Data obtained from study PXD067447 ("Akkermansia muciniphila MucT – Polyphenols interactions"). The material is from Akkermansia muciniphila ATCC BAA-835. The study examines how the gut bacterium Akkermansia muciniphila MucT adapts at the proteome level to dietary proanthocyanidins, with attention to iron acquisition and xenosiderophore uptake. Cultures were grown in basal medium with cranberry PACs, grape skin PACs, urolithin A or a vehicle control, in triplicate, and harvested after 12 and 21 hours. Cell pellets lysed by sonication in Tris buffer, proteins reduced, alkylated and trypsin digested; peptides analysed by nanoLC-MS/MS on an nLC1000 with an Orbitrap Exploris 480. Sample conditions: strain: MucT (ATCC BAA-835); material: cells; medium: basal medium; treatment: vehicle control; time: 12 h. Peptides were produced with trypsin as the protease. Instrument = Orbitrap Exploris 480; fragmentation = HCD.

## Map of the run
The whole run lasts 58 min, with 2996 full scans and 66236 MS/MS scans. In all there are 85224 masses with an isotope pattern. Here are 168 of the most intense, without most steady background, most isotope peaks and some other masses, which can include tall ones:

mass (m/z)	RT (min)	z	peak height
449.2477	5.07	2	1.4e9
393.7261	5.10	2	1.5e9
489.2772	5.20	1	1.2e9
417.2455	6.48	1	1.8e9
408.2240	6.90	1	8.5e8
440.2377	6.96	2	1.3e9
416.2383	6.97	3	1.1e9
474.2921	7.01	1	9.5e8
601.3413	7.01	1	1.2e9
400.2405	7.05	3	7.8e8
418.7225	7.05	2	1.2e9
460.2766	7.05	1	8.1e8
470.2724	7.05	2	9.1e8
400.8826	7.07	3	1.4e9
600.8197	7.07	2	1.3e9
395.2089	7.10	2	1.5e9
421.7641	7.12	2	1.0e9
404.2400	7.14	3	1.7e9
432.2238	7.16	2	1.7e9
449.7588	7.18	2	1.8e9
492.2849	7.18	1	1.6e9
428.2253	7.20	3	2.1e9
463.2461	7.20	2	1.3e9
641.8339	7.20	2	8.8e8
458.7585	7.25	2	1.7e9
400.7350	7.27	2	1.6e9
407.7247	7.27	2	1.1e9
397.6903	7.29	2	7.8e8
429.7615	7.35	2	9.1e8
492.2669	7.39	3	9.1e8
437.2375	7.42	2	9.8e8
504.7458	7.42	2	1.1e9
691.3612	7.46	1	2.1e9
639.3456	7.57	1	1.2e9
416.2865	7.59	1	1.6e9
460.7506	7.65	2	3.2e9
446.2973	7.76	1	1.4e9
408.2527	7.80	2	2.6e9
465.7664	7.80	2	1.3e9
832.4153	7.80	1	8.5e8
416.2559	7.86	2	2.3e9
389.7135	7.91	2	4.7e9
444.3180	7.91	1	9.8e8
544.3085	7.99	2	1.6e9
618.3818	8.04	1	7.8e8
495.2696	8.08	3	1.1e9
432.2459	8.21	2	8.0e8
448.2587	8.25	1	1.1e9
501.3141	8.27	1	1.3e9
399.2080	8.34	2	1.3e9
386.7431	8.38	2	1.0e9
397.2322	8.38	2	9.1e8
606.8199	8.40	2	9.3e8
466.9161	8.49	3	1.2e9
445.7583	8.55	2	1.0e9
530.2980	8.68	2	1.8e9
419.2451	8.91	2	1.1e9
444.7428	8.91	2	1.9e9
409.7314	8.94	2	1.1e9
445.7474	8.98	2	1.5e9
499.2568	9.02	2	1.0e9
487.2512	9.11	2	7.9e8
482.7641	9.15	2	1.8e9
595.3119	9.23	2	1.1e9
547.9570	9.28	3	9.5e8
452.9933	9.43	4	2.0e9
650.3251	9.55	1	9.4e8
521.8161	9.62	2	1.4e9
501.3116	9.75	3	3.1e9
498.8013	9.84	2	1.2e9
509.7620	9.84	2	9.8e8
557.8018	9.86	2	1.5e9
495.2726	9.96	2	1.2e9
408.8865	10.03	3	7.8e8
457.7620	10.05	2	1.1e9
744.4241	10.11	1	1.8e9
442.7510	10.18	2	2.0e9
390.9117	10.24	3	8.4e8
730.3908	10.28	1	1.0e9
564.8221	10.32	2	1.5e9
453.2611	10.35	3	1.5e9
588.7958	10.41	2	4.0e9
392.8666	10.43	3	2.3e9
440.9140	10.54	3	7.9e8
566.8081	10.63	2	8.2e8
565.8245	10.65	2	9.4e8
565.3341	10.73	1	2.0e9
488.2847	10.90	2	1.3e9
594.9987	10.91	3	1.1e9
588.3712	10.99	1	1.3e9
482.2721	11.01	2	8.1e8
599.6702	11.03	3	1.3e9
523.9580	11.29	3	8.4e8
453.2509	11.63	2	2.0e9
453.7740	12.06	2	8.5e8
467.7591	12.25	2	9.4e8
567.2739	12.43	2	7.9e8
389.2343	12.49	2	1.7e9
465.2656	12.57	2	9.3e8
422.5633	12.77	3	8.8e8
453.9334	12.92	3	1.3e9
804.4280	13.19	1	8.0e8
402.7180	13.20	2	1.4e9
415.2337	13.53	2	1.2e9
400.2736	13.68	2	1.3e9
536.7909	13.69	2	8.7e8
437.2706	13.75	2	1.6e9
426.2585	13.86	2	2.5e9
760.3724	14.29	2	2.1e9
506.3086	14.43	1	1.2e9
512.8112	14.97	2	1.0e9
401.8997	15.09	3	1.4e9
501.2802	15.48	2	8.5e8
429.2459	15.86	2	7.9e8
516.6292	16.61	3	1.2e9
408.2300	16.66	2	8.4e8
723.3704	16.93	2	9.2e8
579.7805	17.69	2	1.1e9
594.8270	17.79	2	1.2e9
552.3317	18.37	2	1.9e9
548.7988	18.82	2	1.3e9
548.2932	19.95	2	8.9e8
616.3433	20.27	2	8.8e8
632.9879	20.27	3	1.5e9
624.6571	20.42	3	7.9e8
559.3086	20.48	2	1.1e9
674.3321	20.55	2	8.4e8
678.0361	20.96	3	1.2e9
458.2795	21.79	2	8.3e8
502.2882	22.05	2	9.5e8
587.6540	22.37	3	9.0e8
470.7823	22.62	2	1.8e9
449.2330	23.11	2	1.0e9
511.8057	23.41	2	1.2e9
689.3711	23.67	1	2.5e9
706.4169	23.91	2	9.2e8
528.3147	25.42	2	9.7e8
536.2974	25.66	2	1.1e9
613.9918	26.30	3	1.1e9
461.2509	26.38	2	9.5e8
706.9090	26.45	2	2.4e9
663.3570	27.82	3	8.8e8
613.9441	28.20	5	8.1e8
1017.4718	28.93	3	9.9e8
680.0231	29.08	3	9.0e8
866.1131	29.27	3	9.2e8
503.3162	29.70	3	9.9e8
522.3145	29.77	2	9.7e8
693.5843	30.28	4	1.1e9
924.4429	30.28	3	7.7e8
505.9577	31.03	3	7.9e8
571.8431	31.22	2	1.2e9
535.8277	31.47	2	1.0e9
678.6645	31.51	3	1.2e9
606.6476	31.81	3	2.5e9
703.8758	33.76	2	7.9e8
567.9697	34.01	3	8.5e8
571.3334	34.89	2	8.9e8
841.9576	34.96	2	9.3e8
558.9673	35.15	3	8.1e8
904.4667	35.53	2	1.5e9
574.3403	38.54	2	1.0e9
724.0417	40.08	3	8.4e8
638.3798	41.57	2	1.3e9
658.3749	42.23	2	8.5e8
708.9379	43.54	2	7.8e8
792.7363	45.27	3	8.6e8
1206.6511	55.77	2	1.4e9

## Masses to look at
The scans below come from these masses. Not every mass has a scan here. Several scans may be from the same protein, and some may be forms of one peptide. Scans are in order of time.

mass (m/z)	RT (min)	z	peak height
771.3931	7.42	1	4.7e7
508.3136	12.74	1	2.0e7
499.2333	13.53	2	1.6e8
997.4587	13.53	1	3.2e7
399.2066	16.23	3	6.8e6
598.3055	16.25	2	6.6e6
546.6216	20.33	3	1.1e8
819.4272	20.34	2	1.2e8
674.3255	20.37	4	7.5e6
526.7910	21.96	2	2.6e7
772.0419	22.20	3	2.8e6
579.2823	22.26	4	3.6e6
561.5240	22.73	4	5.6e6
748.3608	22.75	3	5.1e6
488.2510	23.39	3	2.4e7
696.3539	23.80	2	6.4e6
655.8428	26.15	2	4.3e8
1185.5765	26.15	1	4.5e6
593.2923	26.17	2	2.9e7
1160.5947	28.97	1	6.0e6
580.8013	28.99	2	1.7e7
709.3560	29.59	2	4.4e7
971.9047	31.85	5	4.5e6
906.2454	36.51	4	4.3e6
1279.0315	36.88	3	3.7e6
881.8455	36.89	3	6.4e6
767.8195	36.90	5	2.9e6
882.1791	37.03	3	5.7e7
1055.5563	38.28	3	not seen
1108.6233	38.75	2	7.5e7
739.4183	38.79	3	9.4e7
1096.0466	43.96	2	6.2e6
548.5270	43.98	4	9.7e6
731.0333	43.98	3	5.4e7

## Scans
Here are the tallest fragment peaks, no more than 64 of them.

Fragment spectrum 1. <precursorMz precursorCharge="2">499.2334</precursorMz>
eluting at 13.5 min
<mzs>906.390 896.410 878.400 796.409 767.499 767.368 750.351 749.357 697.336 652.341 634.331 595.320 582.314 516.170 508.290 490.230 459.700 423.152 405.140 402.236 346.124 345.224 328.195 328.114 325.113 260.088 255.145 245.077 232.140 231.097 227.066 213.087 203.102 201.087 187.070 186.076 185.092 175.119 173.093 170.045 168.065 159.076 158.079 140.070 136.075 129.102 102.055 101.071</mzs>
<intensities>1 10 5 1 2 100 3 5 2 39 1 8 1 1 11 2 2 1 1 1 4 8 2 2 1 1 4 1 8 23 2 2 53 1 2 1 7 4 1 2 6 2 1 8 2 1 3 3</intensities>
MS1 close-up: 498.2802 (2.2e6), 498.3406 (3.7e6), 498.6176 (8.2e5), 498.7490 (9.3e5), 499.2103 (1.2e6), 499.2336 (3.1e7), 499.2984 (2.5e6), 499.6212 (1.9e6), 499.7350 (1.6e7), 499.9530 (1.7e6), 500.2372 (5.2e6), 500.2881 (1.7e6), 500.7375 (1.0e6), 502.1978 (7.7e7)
Leading candidate: TEDGSYLGR, 99%
From: Elongation factor P (efp, B2UQH2)
Annotation: y1+ at 175.119; y2+ at 232.140; y3+ at 345.224; y4+ at 508.290; y5+ at 595.320; y6+ at 652.341; y7+ at 767.368; y8+ at 896.410; b2+ at 231.097; b3+ at 346.124; y3-NH3+ at 328.195; y6-H2O+ at 634.331; y7-H2O+ at 749.357; y8-H2O+ at 878.400; b2-H2O+ at 213.087; b3-H2O+ at 328.114; a2+ at 203.102; precursor-H2O++ at 490.230; ED-H2O internal at 227.066; ED internal at 245.077; DGS internal at 260.088; DGSY internal at 423.152; immonium E at 102.055; immonium Y at 136.075

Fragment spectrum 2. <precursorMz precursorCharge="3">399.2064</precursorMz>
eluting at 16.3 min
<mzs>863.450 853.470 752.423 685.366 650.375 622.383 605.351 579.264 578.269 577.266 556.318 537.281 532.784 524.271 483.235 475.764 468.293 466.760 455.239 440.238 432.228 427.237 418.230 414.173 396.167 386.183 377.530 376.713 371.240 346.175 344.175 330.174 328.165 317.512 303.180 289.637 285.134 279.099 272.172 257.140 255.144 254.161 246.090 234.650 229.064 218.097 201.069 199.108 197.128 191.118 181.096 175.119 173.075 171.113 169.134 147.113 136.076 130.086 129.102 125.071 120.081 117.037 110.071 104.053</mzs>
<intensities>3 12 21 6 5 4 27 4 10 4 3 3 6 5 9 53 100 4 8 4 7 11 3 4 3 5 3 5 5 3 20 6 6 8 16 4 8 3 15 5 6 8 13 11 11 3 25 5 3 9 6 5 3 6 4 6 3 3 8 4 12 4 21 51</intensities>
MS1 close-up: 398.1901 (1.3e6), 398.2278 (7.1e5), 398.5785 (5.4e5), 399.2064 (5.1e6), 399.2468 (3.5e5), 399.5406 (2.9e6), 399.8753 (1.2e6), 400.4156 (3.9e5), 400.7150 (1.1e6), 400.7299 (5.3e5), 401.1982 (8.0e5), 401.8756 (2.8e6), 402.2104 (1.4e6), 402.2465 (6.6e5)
Leading candidate: MNPTFHPVPR, 99%
From: Polymer-forming cytoskeletal protein (Amuc_1453, B2UL02)
Annotation: y1+ at 175.119; y2+ at 272.172; y3+ at 371.240; y4+ at 468.293; y4++ at 234.650; y5+ at 605.351; y5++ at 303.180; y6+ at 752.423; y6++ at 376.713; y7+ at 853.470; y7++ at 427.237; y8++ at 475.764; y8+++ at 317.512; y9++ at 532.784; b2+ at 246.090; y2-H2O+ at 254.161; y2-NH3+ at 255.144; y7-H2O++ at 418.230; y8-H2O++ at 466.760; y9-NH3++ at 524.271; b2-NH3+ at 229.064; a2+ at 218.097; PV-CO internal at 169.134; PT-CO internal at 171.113; PT-H2O internal at 181.096; PV internal at 197.128; PT internal at 199.108; FH-CO internal at 257.140; FH internal at 285.134; PTF-H2O internal at 328.165; PTF internal at 346.175; TFH internal at 386.183; PTFH internal at 483.235; immonium M at 104.053; immonium H at 110.071; immonium F at 120.081

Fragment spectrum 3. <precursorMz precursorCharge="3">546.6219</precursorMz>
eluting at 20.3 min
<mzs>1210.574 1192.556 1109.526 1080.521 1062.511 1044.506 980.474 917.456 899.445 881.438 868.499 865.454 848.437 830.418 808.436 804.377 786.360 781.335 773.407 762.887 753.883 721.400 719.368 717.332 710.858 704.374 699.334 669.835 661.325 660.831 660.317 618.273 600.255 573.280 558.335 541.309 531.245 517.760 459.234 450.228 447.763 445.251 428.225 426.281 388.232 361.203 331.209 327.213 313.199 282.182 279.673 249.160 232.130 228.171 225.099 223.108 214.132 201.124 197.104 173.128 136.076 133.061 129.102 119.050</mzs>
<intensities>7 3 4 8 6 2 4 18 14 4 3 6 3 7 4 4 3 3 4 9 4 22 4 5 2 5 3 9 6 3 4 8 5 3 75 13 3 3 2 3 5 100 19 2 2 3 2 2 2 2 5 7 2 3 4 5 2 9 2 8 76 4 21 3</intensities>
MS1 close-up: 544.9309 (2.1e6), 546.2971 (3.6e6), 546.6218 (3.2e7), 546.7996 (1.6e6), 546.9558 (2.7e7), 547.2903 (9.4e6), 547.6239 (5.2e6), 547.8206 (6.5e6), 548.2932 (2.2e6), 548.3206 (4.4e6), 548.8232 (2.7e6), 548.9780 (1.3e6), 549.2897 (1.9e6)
Leading candidate: ISVKTEDGSYLGRVN, 99%
From: Elongation factor P (efp, B2UQH2)
Annotation: y1+ at 133.061; y2+ at 232.130; y3+ at 388.232; y4+ at 445.251; y5+ at 558.335; y5++ at 279.673; y6+ at 721.400; y6++ at 361.203; y7+ at 808.436; y8+ at 865.454; y9+ at 980.474; y10+ at 1109.526; y11+ at 1210.574; y12++ at 669.835; y13++ at 719.368; y14++ at 762.887; b2+ at 201.124; b7+ at 773.407; b8+ at 830.418; b9+ at 917.456; b9++ at 459.234; b10+ at 1080.521; y4-NH3+ at 428.225; y5-NH3+ at 541.309; y6-NH3+ at 704.374; y8-NH3+ at 848.437; y11-H2O+ at 1192.556; y12-H2O++ at 660.831; y12-NH3++ at 661.325; y13-NH3++ at 710.858; y14-H2O++ at 753.883; b3-H2O+ at 282.182; b9-H2O+ at 899.445; b9-H2O++ at 450.228; b10-H2O+ at 1062.511; a2+ at 173.128; GR internal at 214.132; VK internal at 228.171; GRV internal at 313.199; LGR internal at 327.213; LGRV internal at 426.281; immonium Y at 136.076

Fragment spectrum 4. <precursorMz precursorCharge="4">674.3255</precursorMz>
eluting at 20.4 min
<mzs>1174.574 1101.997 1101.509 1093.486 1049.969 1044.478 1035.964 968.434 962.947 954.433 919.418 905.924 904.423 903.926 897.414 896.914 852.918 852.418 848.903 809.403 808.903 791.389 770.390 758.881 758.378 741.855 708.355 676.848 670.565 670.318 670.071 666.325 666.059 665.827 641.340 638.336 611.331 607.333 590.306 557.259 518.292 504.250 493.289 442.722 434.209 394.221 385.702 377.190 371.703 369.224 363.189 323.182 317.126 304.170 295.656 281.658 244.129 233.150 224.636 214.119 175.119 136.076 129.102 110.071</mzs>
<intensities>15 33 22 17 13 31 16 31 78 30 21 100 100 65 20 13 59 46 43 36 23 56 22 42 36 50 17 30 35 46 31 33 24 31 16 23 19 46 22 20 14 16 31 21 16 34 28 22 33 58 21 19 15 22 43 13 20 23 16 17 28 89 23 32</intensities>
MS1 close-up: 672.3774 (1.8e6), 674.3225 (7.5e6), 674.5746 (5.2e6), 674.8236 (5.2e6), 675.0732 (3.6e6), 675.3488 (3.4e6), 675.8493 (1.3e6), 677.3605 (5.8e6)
Leading candidate: KGHAVNYNNDVCVVVS[Dehydrated]M[Oxidation]EHKCPPR, 20%; KGHAVNYNNDVCVVVSM[Oxidation]E[Dehydrated]HKCPPR, 15%
The site of the modification is ambiguous.
From: Elongation factor P (efp, B2UQH2), if the peptide is right
Annotation for the first candidate: y1+ at 175.119; y3+ at 369.224; y13++ at 741.855; y14++ at 791.389; y15++ at 848.903; y16++ at 905.924; y17++ at 962.947; y18++ at 1044.478; y19++ at 1101.509; b3+ at 323.182; b4+ at 394.221; b5+ at 493.289; b6+ at 607.333; b6++ at 304.170; b7+ at 770.390; b7++ at 385.702; b8++ at 442.722; b10++ at 557.259; y16-H2O++ at 896.914; y16-NH3++ at 897.414; y17-NH3++ at 954.433; y18-NH3++ at 1035.964; b4-NH3+ at 377.190; b6-NH3+ at 590.306; b6-NH3++ at 295.656; b8-NH3++ at 434.209; precursor-NH3++++ at 670.071; VN internal at 214.119; immonium H at 110.071; immonium Y at 136.076; precursor-NH3++++ isotope at 670.318; precursor-NH3++++ 2nd isotope at 670.565

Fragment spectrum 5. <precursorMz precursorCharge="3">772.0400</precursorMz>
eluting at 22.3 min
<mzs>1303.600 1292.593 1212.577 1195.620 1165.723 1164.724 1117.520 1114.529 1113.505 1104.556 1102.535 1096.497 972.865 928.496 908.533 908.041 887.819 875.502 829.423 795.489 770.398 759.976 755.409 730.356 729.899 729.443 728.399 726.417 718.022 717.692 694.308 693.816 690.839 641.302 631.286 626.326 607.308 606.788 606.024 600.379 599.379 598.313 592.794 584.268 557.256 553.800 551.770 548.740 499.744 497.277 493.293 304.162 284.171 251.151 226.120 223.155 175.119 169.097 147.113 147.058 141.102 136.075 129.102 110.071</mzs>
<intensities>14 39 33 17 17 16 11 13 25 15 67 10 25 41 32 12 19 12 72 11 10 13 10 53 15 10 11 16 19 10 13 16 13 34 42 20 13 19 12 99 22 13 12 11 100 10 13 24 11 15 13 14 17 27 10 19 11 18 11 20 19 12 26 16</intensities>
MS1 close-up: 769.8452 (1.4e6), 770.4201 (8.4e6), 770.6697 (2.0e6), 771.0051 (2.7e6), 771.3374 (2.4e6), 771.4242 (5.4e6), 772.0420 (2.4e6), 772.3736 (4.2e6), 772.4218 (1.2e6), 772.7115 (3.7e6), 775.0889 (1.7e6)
Leading candidate: KGHAVNYNNDVC[Propionamide]VVVSMEHK, 90%
From: Elongation factor P (efp, B2UQH2)
Annotation: y1+ at 147.113; y2+ at 284.171; y5+ at 631.286; y6+ at 730.356; y7+ at 829.423; y8+ at 928.496; y9+ at 1102.535; y9++ at 551.770; b5+ at 493.293; b7+ at 770.398; b9++ at 499.744; b10+ at 1113.505; b10++ at 557.256; b11+ at 1212.577; b11++ at 606.788; b12++ at 693.816; y1-H2O+ at 129.102; y10-NH3++ at 592.794; b2-NH3+ at 169.097; b10-NH3++ at 548.740; immonium H at 110.071; immonium Y at 136.075

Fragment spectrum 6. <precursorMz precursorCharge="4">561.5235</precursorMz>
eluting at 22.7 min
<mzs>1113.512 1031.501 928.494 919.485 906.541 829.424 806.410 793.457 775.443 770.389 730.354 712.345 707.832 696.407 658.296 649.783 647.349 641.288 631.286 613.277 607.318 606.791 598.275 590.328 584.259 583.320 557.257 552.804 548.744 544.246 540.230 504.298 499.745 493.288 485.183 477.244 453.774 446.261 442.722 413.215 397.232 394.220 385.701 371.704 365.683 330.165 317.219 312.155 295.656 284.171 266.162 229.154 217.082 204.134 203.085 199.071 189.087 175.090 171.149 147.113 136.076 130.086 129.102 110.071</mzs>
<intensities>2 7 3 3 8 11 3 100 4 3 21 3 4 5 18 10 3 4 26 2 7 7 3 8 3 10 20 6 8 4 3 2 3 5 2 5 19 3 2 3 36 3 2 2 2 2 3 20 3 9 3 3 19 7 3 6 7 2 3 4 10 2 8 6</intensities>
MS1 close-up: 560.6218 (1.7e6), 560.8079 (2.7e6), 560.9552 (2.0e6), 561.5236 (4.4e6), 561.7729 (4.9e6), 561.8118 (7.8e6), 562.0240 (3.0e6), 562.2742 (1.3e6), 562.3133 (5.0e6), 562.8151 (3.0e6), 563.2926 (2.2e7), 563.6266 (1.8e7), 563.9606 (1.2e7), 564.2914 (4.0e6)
Compared with scan 5, this peptide measures about 71.03 Da lighter. Shared peaks include that scan's b10++, b11++, y1+, y2+, y5+, y6+, y7+ and y8+. Shifted by that mass, divided by the ion's charge: that scan's b12++ to 658.296, y9+ to 1031.501.
Leading candidate: KGHAVNYNNDVCVVVSMEHK, 99%
From: Elongation factor P (efp, B2UQH2)
Annotation: y1+ at 147.113; y2+ at 284.171; y3+ at 413.215; y5+ at 631.286; y6+ at 730.354; y6++ at 365.683; y7+ at 829.424; y8+ at 928.494; y9+ at 1031.501; b4+ at 394.220; b5+ at 493.288; b7+ at 770.389; b7++ at 385.701; b8++ at 442.722; b9++ at 499.745; b10+ at 1113.512; b10++ at 557.257; b11++ at 606.791; b12++ at 658.296; b13++ at 707.832; y1-H2O+ at 129.102; y1-NH3+ at 130.086; y2-H2O+ at 266.162; y5-H2O+ at 613.277; y6-H2O+ at 712.345; b6-NH3++ at 295.656; b10-NH3++ at 548.744; b11-NH3++ at 598.275; b12-NH3++ at 649.783; SMEH internal at 485.183; immonium H at 110.071; immonium Y at 136.076
Likely co-fragmented peptide: DTLPLHELGK/2 at m/z 561.81, with y2+ at 204.134; b2+ at 217.082; y3+ at 317.219; b3+ at 330.165; y4+ at 446.261; y5+ at 583.320; y6+ at 696.407; y7+ at 793.457; y8+ at 906.541; b8+ at 919.485

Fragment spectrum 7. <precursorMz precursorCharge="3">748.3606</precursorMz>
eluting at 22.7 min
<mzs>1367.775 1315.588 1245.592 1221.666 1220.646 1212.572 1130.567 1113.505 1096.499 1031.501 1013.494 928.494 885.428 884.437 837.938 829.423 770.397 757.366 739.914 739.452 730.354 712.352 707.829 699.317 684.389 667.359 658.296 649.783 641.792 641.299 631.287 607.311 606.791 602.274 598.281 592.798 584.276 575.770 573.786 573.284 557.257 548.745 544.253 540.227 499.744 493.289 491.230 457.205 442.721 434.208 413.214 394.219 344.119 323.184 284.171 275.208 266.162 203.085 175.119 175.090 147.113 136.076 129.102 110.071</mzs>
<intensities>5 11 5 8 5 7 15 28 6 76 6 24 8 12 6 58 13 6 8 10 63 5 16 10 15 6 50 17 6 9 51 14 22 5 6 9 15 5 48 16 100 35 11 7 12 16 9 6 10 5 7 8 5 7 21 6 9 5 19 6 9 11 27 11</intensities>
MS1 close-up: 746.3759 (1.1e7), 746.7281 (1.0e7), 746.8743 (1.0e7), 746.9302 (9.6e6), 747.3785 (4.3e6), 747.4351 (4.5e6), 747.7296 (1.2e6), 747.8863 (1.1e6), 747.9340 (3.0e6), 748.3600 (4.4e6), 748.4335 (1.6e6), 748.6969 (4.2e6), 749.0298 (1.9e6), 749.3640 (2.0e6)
Same neutral mass as scan 6, in a different charge state and at about the same time. Recurring here: that scan's y1+, y2+, y3+, y5+, y6+, y7+, y8+ and y9+.
Leading candidate: KGHAVNYNNDVCVVVSMEHK, 99%
From: Elongation factor P (efp, B2UQH2)
Annotation: y1+ at 147.113; y2+ at 284.171; y3+ at 413.214; y4+ at 544.253; y5+ at 631.287; y6+ at 730.354; y7+ at 829.423; y8+ at 928.494; y9+ at 1031.501; y10+ at 1130.567; y11+ at 1245.592; b3+ at 323.184; b4+ at 394.219; b5+ at 493.289; b7+ at 770.397; b8+ at 884.437; b8++ at 442.721; b9++ at 499.744; b10+ at 1113.505; b10++ at 557.257; b11+ at 1212.572; b11++ at 606.791; b12+ at 1315.588; b12++ at 658.296; b13++ at 707.829; b14++ at 757.366; y1-H2O+ at 129.102; y2-H2O+ at 266.162; y9-H2O+ at 1013.494; b8-NH3++ at 434.208; b9-NH3++ at 491.230; b10-NH3++ at 548.745; b11-NH3++ at 598.281; b12-NH3++ at 649.783; b13-NH3++ at 699.317; VC-CO internal at 175.090; VC internal at 203.085; NND internal at 344.119; immonium H at 110.071; immonium Y at 136.076

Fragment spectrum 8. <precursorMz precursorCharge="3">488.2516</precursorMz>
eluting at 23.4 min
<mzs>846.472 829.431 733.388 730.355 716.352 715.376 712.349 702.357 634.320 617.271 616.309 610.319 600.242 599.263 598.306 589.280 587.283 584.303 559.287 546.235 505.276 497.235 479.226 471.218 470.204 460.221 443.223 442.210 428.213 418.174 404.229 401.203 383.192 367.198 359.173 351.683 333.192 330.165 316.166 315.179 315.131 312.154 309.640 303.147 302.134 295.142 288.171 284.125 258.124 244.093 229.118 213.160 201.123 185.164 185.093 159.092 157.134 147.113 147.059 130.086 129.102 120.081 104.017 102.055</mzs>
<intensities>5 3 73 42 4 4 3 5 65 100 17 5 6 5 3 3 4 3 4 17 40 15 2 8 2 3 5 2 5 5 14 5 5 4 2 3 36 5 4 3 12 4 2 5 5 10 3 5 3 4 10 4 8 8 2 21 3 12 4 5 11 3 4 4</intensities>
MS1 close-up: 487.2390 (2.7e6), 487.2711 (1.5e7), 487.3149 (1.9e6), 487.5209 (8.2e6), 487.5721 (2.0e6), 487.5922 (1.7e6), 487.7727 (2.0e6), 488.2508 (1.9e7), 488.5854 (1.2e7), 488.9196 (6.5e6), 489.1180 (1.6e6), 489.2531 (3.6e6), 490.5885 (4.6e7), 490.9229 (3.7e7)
Leading candidate: C[Propionamide]KDAGAIVETAWK, 70%
From: UDP-glucose 4-epimerase (Amuc_1125, B2UR66), if the peptide is right
Annotation: y1+ at 147.113; y2+ at 333.192; y3+ at 404.229; y4+ at 505.276; y5+ at 634.320; y6+ at 733.388; y6++ at 367.198; y7+ at 846.472; b2+ at 303.147; b3+ at 418.174; b5+ at 546.235; b6+ at 617.271; b7+ at 730.355; b8+ at 829.431; y1-H2O+ at 129.102; y1-NH3+ at 130.086; y2-H2O+ at 315.179; y2-NH3+ at 316.166; y5-H2O+ at 616.309; y6-H2O+ at 715.376; b6-H2O+ at 599.263; b6-NH3+ at 600.242; b7-H2O+ at 712.349; a1+ at 147.059; a6+ at 589.280; a7+ at 702.357; IV-CO internal at 185.164; VE-CO internal at 201.123; IV internal at 213.160; VE internal at 229.118; DAG internal at 244.093; AW internal at 258.124; ETA-H2O internal at 284.125; ETA internal at 302.134; VET-H2O internal at 312.154; DAGA internal at 315.131; VET internal at 330.165; TAW internal at 359.173; VETA internal at 401.203; immonium E at 102.055; immonium W at 159.092

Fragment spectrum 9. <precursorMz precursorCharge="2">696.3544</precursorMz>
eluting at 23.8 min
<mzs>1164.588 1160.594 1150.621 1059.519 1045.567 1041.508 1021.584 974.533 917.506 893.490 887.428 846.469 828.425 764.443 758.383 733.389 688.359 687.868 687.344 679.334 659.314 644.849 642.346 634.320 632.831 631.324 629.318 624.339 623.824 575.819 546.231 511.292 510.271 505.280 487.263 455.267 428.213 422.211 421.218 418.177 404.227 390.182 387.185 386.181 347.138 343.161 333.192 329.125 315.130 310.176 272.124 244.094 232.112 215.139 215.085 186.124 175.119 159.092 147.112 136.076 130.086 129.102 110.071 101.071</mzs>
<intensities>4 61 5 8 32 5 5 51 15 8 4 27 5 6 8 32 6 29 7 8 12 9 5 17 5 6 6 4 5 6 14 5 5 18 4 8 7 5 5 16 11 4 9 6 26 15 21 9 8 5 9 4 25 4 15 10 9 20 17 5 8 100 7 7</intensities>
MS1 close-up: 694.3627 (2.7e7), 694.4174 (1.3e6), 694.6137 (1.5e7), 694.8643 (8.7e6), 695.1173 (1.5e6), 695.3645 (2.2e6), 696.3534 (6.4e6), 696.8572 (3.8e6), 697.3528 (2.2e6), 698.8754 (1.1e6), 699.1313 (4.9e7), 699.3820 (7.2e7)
Leading candidate: CKDAGAIVETAWK, 99%
From: UDP-glucose 4-epimerase (Amuc_1125, B2UR66)
Annotation: y1+ at 147.112; y2+ at 333.192; y3+ at 404.227; y4+ at 505.280; y5+ at 634.320; y6+ at 733.389; y7+ at 846.469; y8+ at 917.506; y9+ at 974.533; y10+ at 1045.567; y11+ at 1160.594; y12++ at 644.849; b2+ at 232.112; b3+ at 347.138; b4+ at 418.177; b6+ at 546.231; b7+ at 659.314; b8+ at 758.383; b9+ at 887.428; b11+ at 1059.519; y1-H2O+ at 129.102; y1-NH3+ at 130.086; y4-H2O+ at 487.263; b2-NH3+ at 215.085; b3-H2O+ at 329.125; b11-H2O+ at 1041.508; a4+ at 390.182; a7+ at 631.324; precursor-H2O++ at 687.344; DAG internal at 244.094; DAGA internal at 315.130; immonium W at 159.092

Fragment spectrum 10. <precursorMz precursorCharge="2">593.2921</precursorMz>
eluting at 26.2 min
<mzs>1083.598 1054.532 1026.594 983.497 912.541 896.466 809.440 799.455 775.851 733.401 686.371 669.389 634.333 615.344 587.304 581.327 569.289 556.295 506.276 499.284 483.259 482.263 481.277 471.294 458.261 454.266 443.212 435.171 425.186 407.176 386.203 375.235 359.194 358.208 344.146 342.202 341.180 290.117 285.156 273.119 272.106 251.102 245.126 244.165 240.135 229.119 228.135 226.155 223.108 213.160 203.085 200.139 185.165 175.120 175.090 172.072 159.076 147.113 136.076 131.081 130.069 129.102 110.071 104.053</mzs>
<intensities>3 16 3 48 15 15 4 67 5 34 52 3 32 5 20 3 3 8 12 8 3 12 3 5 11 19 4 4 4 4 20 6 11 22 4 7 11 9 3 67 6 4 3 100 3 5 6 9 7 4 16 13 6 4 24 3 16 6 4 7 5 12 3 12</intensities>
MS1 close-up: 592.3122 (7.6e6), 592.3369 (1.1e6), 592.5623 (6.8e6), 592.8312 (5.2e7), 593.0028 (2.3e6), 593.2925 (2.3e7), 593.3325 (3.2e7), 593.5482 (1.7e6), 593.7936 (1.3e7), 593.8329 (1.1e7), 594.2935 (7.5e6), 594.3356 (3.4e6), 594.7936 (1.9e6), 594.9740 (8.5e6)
Leading candidate: MASYVQMSIR, 99%
From: Elongation factor P (efp, B2UQH2)
Annotation: y1+ at 175.120; y3+ at 375.235; y4+ at 506.276; y5+ at 634.333; y6+ at 733.401; y7+ at 896.466; y8+ at 983.497; y9+ at 1054.532; b2+ at 203.085; b3+ at 290.117; y3-NH3+ at 358.208; b3-H2O+ at 272.106; b4-H2O+ at 435.171; a2+ at 175.090; immonium M at 104.053; immonium Y at 136.076
Likely co-fragmented peptide: TGNILVEVDPK/2 at m/z 592.83, with y1+ at 147.113; b2+ at 159.076; y2+ at 244.165; b3+ at 273.119; y3+ at 359.194; b4+ at 386.203; y4+ at 458.261; b5+ at 499.284; y5+ at 587.304; y6+ at 686.371; y7+ at 799.455; y8+ at 912.541; y10+ at 1083.598

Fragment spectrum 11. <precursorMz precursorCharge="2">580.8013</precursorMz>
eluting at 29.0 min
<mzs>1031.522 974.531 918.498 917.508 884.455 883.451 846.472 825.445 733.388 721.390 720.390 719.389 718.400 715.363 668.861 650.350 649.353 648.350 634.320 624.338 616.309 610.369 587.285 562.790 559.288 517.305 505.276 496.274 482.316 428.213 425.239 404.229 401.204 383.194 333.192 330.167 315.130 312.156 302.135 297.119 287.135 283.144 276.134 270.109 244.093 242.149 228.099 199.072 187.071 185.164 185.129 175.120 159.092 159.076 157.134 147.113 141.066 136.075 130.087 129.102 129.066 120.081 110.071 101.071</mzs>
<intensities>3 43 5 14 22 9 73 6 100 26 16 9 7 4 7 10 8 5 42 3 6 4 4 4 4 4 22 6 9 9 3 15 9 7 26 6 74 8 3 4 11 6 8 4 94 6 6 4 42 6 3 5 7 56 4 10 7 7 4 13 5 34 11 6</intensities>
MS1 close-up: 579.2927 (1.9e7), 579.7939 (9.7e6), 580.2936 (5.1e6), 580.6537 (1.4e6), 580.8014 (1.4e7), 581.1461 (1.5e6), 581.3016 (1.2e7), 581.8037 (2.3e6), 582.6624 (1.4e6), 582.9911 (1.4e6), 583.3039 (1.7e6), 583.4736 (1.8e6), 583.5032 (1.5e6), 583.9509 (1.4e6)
Against scan 9, the neutral mass is about 231.11 Da lighter. The peaks in common include that scan's y2+, y3+, y4+, y5+, y6+, y7+, y8+ and y9+. Shifted by that mass: scan 9's b4+ to 187.071 (b2+ here), b6+ to 315.130 (b4+ here), b7+ to 428.213 (b5+ here).
Leading candidate: DAGAIVETAWK, 99%
From: UDP-glucose 4-epimerase (Amuc_1125, B2UR66)
Annotation: y1+ at 147.113; y2+ at 333.192; y3+ at 404.229; y4+ at 505.276; y5+ at 634.320; y6+ at 733.388; y7+ at 846.472; y8+ at 917.508; y9+ at 974.531; b2+ at 187.071; b3+ at 244.093; b4+ at 315.130; b5+ at 428.213; y1-H2O+ at 129.102; y1-NH3+ at 130.087; y5-H2O+ at 616.309; b4-H2O+ at 297.119; a2+ at 159.076; a4+ at 287.135; AI-CO internal at 157.134; AI internal at 185.129; GAI internal at 242.149; ETA internal at 302.135; VET-H2O internal at 312.156; VET internal at 330.167; VETA internal at 401.204; immonium W at 159.092
Likely co-fragmented peptide: GAFYAMQTLR/2 at m/z 579.29, with b2+ at 129.066; y1+ at 175.120; b3+ at 276.134; y4+ at 517.305; y5+ at 648.350; y6+ at 719.389

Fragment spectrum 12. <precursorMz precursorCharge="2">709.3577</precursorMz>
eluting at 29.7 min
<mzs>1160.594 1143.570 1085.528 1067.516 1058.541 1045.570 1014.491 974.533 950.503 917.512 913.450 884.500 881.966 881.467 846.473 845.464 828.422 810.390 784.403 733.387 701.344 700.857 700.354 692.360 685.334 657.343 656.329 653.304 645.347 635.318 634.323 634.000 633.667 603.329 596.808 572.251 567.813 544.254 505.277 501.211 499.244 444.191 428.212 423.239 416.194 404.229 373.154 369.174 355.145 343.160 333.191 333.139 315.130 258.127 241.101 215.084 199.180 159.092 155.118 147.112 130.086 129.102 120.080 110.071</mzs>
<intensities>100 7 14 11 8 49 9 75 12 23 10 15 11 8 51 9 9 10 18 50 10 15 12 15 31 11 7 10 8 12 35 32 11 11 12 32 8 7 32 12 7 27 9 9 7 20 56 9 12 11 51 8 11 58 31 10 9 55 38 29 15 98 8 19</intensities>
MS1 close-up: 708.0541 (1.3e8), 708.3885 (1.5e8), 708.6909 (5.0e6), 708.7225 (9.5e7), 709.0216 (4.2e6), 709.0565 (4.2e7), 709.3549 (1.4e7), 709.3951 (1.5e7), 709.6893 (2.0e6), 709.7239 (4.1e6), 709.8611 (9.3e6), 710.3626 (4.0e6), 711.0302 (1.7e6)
Compared with scan 9, the neutral mass is about 26.01 Da heavier. Shared peaks include scan 9's y4+, y5+, y6+, y7+, y8+, y9+, y10+ and y11+. Moved by the same mass: that scan's b3+ to 373.154, b4+ to 444.191, b6+ to 572.251, b7+ to 685.334, b8+ to 784.403.
Leading candidate: [Delta:H(2)C(2)]-CKDAGAIVETAWK, 90%
From: UDP-glucose 4-epimerase (Amuc_1125, B2UR66)
Annotation: y1+ at 147.112; y2+ at 333.191; y3+ at 404.229; y4+ at 505.277; y5+ at 634.323; y6+ at 733.387; y7+ at 846.473; y8+ at 917.512; y9+ at 974.533; y10+ at 1045.570; y11+ at 1160.594; b2+ at 258.127; b3+ at 373.154; b4+ at 444.191; b5+ at 501.211; b6+ at 572.251; b7+ at 685.334; b8+ at 784.403; b9+ at 913.450; b10+ at 1014.491; b11+ at 1085.528; y1-H2O+ at 129.102; y1-NH3+ at 130.086; y11-NH3+ at 1143.570; b2-NH3+ at 241.101; b3-H2O+ at 355.145; b11-H2O+ at 1067.516; a4+ at 416.194; a6+ at 544.254; a7+ at 657.343; precursor-H2O++ at 700.354; DAGA internal at 315.130; immonium W at 159.092; precursor-H2O++ isotope at 700.857

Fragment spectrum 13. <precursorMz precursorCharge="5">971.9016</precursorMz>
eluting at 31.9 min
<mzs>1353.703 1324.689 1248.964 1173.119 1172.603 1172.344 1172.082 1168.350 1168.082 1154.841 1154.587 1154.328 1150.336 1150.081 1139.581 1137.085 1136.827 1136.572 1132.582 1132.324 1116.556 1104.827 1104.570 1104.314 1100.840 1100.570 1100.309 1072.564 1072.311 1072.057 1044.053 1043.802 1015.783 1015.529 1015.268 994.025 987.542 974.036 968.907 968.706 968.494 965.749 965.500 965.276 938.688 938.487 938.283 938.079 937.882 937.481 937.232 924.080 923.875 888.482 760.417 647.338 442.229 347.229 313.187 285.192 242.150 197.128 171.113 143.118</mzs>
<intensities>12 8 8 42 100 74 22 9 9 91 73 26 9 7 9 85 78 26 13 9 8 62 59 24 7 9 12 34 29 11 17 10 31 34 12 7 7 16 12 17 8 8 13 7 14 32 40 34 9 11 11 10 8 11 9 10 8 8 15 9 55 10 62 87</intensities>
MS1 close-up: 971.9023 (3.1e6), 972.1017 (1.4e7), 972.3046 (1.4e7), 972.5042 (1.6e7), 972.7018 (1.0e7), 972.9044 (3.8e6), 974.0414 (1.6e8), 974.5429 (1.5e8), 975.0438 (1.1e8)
Leading candidate: none found

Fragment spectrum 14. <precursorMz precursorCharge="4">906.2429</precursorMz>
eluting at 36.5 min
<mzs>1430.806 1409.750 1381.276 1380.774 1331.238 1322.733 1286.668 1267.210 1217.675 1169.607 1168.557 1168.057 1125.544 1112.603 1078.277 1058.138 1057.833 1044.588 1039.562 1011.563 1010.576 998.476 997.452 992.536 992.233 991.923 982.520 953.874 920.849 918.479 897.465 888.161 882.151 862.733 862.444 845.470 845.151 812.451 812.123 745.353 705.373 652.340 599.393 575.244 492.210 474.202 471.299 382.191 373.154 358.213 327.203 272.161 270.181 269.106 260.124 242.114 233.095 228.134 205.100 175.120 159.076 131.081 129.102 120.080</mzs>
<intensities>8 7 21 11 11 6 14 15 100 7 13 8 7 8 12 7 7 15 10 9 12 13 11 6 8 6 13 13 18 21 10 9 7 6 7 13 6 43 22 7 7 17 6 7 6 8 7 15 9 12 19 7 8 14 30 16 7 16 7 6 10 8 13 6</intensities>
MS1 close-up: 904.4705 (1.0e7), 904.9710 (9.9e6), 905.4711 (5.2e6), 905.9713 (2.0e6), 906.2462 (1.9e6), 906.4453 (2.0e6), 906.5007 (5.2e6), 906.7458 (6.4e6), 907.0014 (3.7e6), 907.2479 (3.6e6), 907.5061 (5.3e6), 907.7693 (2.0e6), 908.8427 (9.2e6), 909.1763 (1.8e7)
Leading candidate: SATMTTGLVVQVPLFIKPGEKISVKTEDGSYLGR, 90%
From: Elongation factor P (efp, B2UQH2)
Annotation: y1+ at 175.120; y6+ at 652.340; y9+ at 997.452; y10+ at 1125.544; y17++ at 918.479; y18++ at 982.520; y20++ at 1112.603; y22++ at 1217.675; y22+++ at 812.123; y23++ at 1267.210; y23+++ at 845.151; y24++ at 1331.238; y25++ at 1380.774; y25+++ at 920.849; y26+++ at 953.874; y28+++ at 1010.576; b2+ at 159.076; b3+ at 260.124; b5+ at 492.210; b9+ at 862.444; y24-NH3++ at 1322.733; b3-H2O+ at 242.114; b4-H2O+ at 373.154; b5-H2O+ at 474.202; b6-H2O+ at 575.244; b8-H2O+ at 745.353; a2+ at 131.081; TM-CO internal at 205.100; VQ internal at 228.134; TM internal at 233.095; GLV internal at 270.181; TGL internal at 272.161; VVQ internal at 327.203; PLF internal at 358.213; PLFI internal at 471.299; PLFIK internal at 599.393; immonium F at 120.080; y22+++ isotope at 812.451; y25++ isotope at 1381.276

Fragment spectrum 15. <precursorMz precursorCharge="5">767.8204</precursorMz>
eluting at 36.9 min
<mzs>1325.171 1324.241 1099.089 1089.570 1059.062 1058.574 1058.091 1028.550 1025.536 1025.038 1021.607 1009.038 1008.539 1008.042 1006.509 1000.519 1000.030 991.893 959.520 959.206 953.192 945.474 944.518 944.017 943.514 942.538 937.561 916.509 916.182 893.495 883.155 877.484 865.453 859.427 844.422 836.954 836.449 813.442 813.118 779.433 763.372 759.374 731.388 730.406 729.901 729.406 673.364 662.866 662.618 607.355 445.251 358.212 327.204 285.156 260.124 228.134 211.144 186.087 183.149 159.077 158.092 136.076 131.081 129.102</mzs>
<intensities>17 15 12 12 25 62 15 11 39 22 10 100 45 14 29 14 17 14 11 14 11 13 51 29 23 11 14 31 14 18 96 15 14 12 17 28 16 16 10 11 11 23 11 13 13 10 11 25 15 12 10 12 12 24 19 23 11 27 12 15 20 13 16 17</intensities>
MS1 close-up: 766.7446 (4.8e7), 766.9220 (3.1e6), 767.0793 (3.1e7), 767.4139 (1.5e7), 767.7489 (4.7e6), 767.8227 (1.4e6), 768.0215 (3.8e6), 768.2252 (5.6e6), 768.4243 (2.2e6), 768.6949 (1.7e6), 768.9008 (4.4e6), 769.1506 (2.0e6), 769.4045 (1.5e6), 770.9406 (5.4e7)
Relative to scan 14, this peptide measures about 213.12 Da heavier. Shared peaks include that scan's b2+ and b3+. Shifted by that mass, divided by the ion's charge: that scan's y6+ to 865.453 (y8+ here), y17++ to 1025.038 (y19++ here), y22++ to 1324.241 (y24++ here), y22+++ to 883.155 (y24+++ here), y23+++ to 916.182 (y25+++ here).
Leading candidate: SATMTTGLVVQVPLFIKPGEKISVKTEDGSYLGRVN, 90%
From: Elongation factor P (efp, B2UQH2)
Annotation: y4+ at 445.251; y8+ at 865.453; y19++ at 1025.038; y22+++ at 813.118; y24++ at 1324.241; y24+++ at 883.155; y25+++ at 916.182; y27+++ at 991.893; b2+ at 159.077; b3+ at 260.124; b8+ at 763.372; b11+ at 1089.570; b18++ at 942.538; b9-H2O+ at 844.422; a2+ at 131.081; precursor++++ at 959.520; VVQ internal at 327.204; PLF internal at 358.212; immonium Y at 136.076; y25+++ isotope at 916.509; y19++ isotope at 1025.536

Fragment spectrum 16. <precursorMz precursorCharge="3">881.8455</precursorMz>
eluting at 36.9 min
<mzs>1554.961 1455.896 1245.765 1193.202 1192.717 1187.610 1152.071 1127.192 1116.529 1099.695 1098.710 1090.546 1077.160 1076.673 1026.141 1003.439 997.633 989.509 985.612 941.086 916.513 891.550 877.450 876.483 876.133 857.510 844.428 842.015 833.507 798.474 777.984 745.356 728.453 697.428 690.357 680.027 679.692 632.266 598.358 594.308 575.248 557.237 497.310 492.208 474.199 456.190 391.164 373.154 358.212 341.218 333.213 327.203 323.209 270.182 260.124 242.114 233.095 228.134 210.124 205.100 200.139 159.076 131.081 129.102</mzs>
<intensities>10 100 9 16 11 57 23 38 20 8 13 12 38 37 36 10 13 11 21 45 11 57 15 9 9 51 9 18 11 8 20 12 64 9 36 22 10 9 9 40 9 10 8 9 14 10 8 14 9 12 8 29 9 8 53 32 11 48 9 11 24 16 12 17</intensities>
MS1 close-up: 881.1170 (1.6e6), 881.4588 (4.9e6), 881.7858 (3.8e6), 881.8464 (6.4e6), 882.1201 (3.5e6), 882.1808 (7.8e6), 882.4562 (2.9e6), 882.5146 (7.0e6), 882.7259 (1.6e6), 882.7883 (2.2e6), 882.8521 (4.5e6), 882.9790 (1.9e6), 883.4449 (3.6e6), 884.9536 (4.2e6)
Compared with scan 14, the neutral mass is about 978.43 Da lighter. Recurring here: that scan's b2+, b3+ and b5+. Shifted by that mass, divided by the ion's charge: that scan's y22++ to 728.453 (y13++ here), y23++ to 777.984 (y14++ here), y24++ to 842.015 (y15++ here), y25++ to 891.550 (y16++ here).
Leading candidate: SATMTTGLVVQVPLFIKPGEKISVK, 99%
From: Elongation factor P (efp, B2UQH2)
Annotation: y3+ at 333.213; y8+ at 857.510; y9+ at 985.612; y10+ at 1098.710; y11+ at 1245.765; y13+ at 1455.896; y13++ at 728.453; y14+ at 1554.961; y14++ at 777.984; y15++ at 842.015; y16++ at 891.550; y17++ at 941.086; y18++ at 997.633; y19++ at 1026.141; y20++ at 1076.673; y21++ at 1127.192; y22++ at 1192.717; b2+ at 159.076; b3+ at 260.124; b4+ at 391.164; b5+ at 492.208; y1-H2O+ at 129.102; y15-NH3++ at 833.507; b3-H2O+ at 242.114; b4-H2O+ at 373.154; b5-H2O+ at 474.199; b6-H2O+ at 575.248; b7-H2O+ at 632.266; b8-H2O+ at 745.356; b9-H2O+ at 844.428; a2+ at 131.081; VQ-CO internal at 200.139; TM-CO internal at 205.100; VQ internal at 228.134; TM internal at 233.095; GLV internal at 270.182; VVQ internal at 327.203; PLF internal at 358.212

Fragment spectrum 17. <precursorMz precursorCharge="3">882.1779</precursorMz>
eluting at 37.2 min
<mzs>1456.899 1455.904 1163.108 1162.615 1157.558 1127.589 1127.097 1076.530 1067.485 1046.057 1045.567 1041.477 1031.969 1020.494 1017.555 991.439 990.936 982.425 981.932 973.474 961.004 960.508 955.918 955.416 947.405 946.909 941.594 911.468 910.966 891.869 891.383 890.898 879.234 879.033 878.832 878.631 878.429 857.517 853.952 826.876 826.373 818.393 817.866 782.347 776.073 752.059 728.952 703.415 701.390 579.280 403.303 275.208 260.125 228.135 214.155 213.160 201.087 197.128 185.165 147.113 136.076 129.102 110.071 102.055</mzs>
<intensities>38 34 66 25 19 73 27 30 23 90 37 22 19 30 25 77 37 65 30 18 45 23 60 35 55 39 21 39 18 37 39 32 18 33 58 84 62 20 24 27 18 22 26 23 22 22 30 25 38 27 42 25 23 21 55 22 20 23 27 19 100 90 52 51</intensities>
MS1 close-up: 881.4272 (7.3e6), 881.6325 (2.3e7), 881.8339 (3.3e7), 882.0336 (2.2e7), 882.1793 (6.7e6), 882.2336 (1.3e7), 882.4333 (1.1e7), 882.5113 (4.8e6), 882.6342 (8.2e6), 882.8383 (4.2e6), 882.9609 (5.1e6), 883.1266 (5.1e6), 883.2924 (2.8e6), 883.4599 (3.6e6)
Leading candidate: SATMTTGLVVQVPLFIKPGEKISVK at M+1, 30%
From: Elongation factor P (efp, B2UQH2), if the peptide is right
Annotation: y1+ at 147.113; y8+ at 857.517; y13+ at 1455.904; b3+ at 260.125; y1-H2O+ at 129.102; immonium E at 102.055; y13+ isotope at 1456.899

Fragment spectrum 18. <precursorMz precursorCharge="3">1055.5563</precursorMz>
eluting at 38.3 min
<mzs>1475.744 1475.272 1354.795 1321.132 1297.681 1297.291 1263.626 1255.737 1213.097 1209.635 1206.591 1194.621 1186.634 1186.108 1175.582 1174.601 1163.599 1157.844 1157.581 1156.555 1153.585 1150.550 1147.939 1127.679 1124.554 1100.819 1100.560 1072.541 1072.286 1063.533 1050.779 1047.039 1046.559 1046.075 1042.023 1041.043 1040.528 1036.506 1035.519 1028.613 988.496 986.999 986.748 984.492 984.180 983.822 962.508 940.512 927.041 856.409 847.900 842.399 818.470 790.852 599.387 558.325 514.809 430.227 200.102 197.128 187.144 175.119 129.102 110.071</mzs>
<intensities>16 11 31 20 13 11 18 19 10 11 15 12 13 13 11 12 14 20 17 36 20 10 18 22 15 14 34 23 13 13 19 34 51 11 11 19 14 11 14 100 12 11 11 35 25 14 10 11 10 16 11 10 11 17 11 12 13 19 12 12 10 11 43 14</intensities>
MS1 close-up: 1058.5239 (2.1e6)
Leading candidate: GDSANNVYKSATMTTGLVVQVPLFIKPGEK, 90%
From: Elongation factor P (efp, B2UQH2)
Annotation: y4+ at 430.227; y5+ at 558.325; y7+ at 818.470; y9+ at 1028.613; y9++ at 514.809; y10+ at 1127.679; y11+ at 1255.737; y12+ at 1354.795; b17++ at 856.409; y1-H2O+ at 129.102; b16-H2O++ at 790.852; b17-NH3++ at 847.900; PLFIK internal at 599.387

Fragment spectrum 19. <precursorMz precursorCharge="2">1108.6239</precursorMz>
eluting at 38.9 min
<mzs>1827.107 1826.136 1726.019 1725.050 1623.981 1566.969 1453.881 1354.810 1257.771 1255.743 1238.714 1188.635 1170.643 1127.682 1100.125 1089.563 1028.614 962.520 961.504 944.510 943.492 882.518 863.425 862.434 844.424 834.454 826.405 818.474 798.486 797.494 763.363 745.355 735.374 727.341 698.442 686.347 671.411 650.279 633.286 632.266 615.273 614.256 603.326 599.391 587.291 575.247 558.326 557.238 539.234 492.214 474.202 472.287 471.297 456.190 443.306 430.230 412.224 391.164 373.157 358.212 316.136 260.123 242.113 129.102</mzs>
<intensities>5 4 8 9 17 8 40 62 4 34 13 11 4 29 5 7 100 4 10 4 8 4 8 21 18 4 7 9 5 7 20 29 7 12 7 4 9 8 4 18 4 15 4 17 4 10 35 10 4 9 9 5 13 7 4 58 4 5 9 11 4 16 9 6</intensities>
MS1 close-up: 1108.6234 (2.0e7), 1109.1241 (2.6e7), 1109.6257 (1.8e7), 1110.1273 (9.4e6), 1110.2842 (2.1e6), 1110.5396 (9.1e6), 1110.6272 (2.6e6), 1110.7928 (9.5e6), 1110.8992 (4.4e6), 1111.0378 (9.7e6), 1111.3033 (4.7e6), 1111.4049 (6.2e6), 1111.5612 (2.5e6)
Against scan 16, this peptide measures about 427.28 Da lighter. Recurring here: scan 16's b3+, b4+ and b5+. Shifted by that mass: scan 16's y8+ to 430.230 (y4+ here), y9+ to 558.326 (y5+ here), y11+ to 818.474 (y7+ here), y13+ to 1028.614 (y9+ here), y14+ to 1127.682 (y10+ here).
Leading candidate: SATMTTGLVVQVPLFIKPGEK, 99%
From: Elongation factor P (efp, B2UQH2)
Annotation: y4+ at 430.230; y5+ at 558.326; y6+ at 671.411; y7+ at 818.474; y9+ at 1028.614; y10+ at 1127.682; y11+ at 1255.743; y12+ at 1354.810; y13+ at 1453.881; y14+ at 1566.969; y15+ at 1623.981; y16+ at 1725.050; b3+ at 260.123; b4+ at 391.164; b5+ at 492.214; b7+ at 650.279; b8+ at 763.363; b9+ at 862.434; b10+ at 961.504; b11+ at 1089.563; b12+ at 1188.635; y1-H2O+ at 129.102; y4-H2O+ at 412.224; y11-NH3+ at 1238.714; b3-H2O+ at 242.113; b4-H2O+ at 373.157; b5-H2O+ at 474.202; b6-H2O+ at 575.247; b7-H2O+ at 632.266; b8-H2O+ at 745.355; b9-H2O+ at 844.424; b10-H2O+ at 943.492; a8+ at 735.374; PLF internal at 358.212; PLFI internal at 471.297; PLFIK internal at 599.391

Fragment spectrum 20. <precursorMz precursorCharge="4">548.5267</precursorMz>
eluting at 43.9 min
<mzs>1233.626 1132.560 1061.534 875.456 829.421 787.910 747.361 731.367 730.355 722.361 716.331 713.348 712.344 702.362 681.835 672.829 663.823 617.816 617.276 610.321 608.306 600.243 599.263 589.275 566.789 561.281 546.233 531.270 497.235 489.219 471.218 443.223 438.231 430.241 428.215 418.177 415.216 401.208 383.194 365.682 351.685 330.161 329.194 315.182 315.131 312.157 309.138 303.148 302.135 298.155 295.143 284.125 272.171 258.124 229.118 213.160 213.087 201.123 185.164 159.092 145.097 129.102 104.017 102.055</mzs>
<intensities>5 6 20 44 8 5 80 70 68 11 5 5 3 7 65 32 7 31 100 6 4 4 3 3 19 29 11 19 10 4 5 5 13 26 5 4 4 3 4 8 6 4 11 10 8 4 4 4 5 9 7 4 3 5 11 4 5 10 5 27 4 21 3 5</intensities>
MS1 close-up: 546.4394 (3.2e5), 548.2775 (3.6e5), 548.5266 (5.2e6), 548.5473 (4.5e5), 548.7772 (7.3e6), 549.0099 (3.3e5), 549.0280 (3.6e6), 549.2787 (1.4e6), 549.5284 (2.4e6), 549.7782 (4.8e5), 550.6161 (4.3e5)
Leading candidate: C[Propionamide]KDAGAIVETAWKWMTGPR, 75%
From: UDP-glucose 4-epimerase (Amuc_1125, B2UR66), if the peptide is right
Annotation: y2+ at 272.171; y3+ at 329.194; y4+ at 430.241; y5+ at 561.281; y6+ at 747.361; y7+ at 875.456; y7++ at 438.231; y8+ at 1061.534; y8++ at 531.270; y9++ at 566.789; y10+ at 1233.626; y11++ at 681.835; y12++ at 731.367; y13++ at 787.910; b2+ at 303.148; b3+ at 418.177; b5+ at 546.233; b6+ at 617.276; b6++ at 309.138; b7+ at 730.355; b7++ at 365.682; b8+ at 829.421; b8++ at 415.216; y10-H2O++ at 608.306; y11-H2O++ at 672.829; y12-H2O++ at 722.361; b6-H2O+ at 599.263; b6-NH3+ at 600.243; b7-H2O+ at 712.344; b9-NH3++ at 471.218; a6+ at 589.275; a7+ at 702.362; IV-CO internal at 185.164; VE-CO internal at 201.123; IV internal at 213.160; VE internal at 229.118; AW internal at 258.124; ETA-H2O internal at 284.125; ETA internal at 302.135; DAGA internal at 315.131; WK internal at 315.182; immonium E at 102.055; immonium W at 159.092

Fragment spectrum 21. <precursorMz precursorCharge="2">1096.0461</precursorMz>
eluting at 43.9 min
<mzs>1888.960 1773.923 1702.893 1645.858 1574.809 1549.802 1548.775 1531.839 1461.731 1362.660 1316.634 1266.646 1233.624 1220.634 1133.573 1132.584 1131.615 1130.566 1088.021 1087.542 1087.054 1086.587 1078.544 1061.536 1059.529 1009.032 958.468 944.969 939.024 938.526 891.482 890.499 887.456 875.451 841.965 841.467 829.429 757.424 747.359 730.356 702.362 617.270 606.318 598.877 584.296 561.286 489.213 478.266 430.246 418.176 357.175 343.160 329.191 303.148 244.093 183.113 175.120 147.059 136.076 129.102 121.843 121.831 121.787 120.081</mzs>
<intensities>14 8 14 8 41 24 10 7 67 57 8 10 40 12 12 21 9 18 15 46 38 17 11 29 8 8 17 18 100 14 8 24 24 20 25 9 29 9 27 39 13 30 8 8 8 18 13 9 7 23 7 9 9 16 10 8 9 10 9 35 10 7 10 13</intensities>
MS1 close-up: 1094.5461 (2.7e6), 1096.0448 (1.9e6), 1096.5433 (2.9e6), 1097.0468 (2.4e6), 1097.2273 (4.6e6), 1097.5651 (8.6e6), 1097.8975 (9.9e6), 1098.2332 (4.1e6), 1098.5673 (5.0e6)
Relative to scan 9, this peptide measures about 799.38 Da heavier. Shifted by that mass: scan 9's y2+ to 1132.584 (y9+ here), y7+ to 1645.858 (y14+ here), y9+ to 1773.923 (y16+ here).
Leading candidate: C[Propionamide]KDAGAIVETAWKWMTGPR, 90%
From: UDP-glucose 4-epimerase (Amuc_1125, B2UR66)
Annotation: y1+ at 175.120; y3+ at 329.191; y4+ at 430.246; y5+ at 561.286; y6+ at 747.359; y7+ at 875.451; y8+ at 1061.536; y9+ at 1132.584; y10+ at 1233.624; y11+ at 1362.660; y12+ at 1461.731; y13+ at 1574.809; y14+ at 1645.858; y15+ at 1702.893; y16+ at 1773.923; y16++ at 887.456; y17+ at 1888.960; y17++ at 944.969; y18++ at 1009.032; b2+ at 303.148; b3+ at 418.176; b4+ at 489.213; b6+ at 617.270; b7+ at 730.356; b8+ at 829.429; b9+ at 958.468; b10+ at 1059.529; b11+ at 1130.566; b12+ at 1316.634; a1+ at 147.059; a7+ at 702.362; precursor-H2O++ at 1087.054; precursor-NH3++ at 1087.542; DAG internal at 244.093

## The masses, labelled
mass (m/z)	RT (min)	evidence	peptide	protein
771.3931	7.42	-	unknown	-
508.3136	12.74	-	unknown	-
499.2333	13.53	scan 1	TEDGSYLGR	efp
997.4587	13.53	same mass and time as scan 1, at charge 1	TEDGSYLGR	efp
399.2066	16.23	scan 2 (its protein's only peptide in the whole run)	MNPTFHPVPR	Polymer-forming cytoskeletal protein (B2UL02) (rests on one peptide)
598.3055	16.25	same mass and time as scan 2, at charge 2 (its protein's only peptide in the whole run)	MNPTFHPVPR	Polymer-forming cytoskeletal protein (B2UL02) (rests on one peptide)
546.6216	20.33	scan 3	ISVKTEDGSYLGRVN	efp
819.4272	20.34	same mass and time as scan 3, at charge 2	ISVKTEDGSYLGRVN	efp
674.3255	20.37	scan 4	KGHAVNYNNDVCVVVS[Dehydrated]M[Oxidation]EHKCPPR (only a guess)	efp, if the peptide is right
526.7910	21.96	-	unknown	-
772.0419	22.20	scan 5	KGHAVNYNNDVC[Propionamide]VVVSMEHK	efp
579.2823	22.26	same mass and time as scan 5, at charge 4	KGHAVNYNNDVC[Propionamide]VVVSMEHK	efp
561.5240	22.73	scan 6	KGHAVNYNNDVCVVVSMEHK	efp
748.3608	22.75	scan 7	KGHAVNYNNDVCVVVSMEHK	efp
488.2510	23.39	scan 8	C[Propionamide]KDAGAIVETAWK (uncertain)	UDP-glucose 4-epimerase (B2UR66), if the peptide is right
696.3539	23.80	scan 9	CKDAGAIVETAWK	UDP-glucose 4-epimerase (B2UR66)
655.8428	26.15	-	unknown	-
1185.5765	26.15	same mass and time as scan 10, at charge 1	MASYVQMSIR	efp
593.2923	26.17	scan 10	MASYVQMSIR	efp
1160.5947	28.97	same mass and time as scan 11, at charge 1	DAGAIVETAWK	UDP-glucose 4-epimerase (B2UR66)
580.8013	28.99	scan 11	DAGAIVETAWK	UDP-glucose 4-epimerase (B2UR66)
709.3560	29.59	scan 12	[Delta:H(2)C(2)]-CKDAGAIVETAWK	UDP-glucose 4-epimerase (B2UR66)
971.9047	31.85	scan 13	unknown	-
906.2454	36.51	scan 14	SATMTTGLVVQVPLFIKPGEKISVKTEDGSYLGR	efp
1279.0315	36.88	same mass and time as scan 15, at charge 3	SATMTTGLVVQVPLFIKPGEKISVKTEDGSYLGRVN	efp
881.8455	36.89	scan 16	SATMTTGLVVQVPLFIKPGEKISVK	efp
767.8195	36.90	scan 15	SATMTTGLVVQVPLFIKPGEKISVKTEDGSYLGRVN	efp
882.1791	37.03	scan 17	SATMTTGLVVQVPLFIKPGEKISVK at M+1 (only a guess)	efp, if the peptide is right
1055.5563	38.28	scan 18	GDSANNVYKSATMTTGLVVQVPLFIKPGEK	efp
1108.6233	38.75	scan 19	SATMTTGLVVQVPLFIKPGEK	efp
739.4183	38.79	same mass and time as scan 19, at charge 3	SATMTTGLVVQVPLFIKPGEK	efp
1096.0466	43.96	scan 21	C[Propionamide]KDAGAIVETAWKWMTGPR	UDP-glucose 4-epimerase (B2UR66)
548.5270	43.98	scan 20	C[Propionamide]KDAGAIVETAWKWMTGPR (uncertain)	UDP-glucose 4-epimerase (B2UR66), if the peptide is right
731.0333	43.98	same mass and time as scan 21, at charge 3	C[Propionamide]KDAGAIVETAWKWMTGPR	UDP-glucose 4-epimerase (B2UR66)

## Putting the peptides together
- Scans 1, 3, 5, 6, 7, 10, 14, 15, 16, 18 and 19: 9 peptides of Elongation factor P (efp, B2UQH2). These scans cover residues 11-30, 35-44 and 144-188 of its 188 residues. Scans 4 and 17 may belong here too.
- Scans 9, 11, 12 and 21: 3 peptides of UDP-glucose 4-epimerase (Amuc_1125, B2UR66). These scans cover residues 307-325 of its 329 residues. Scans 8 and 20 may belong here too.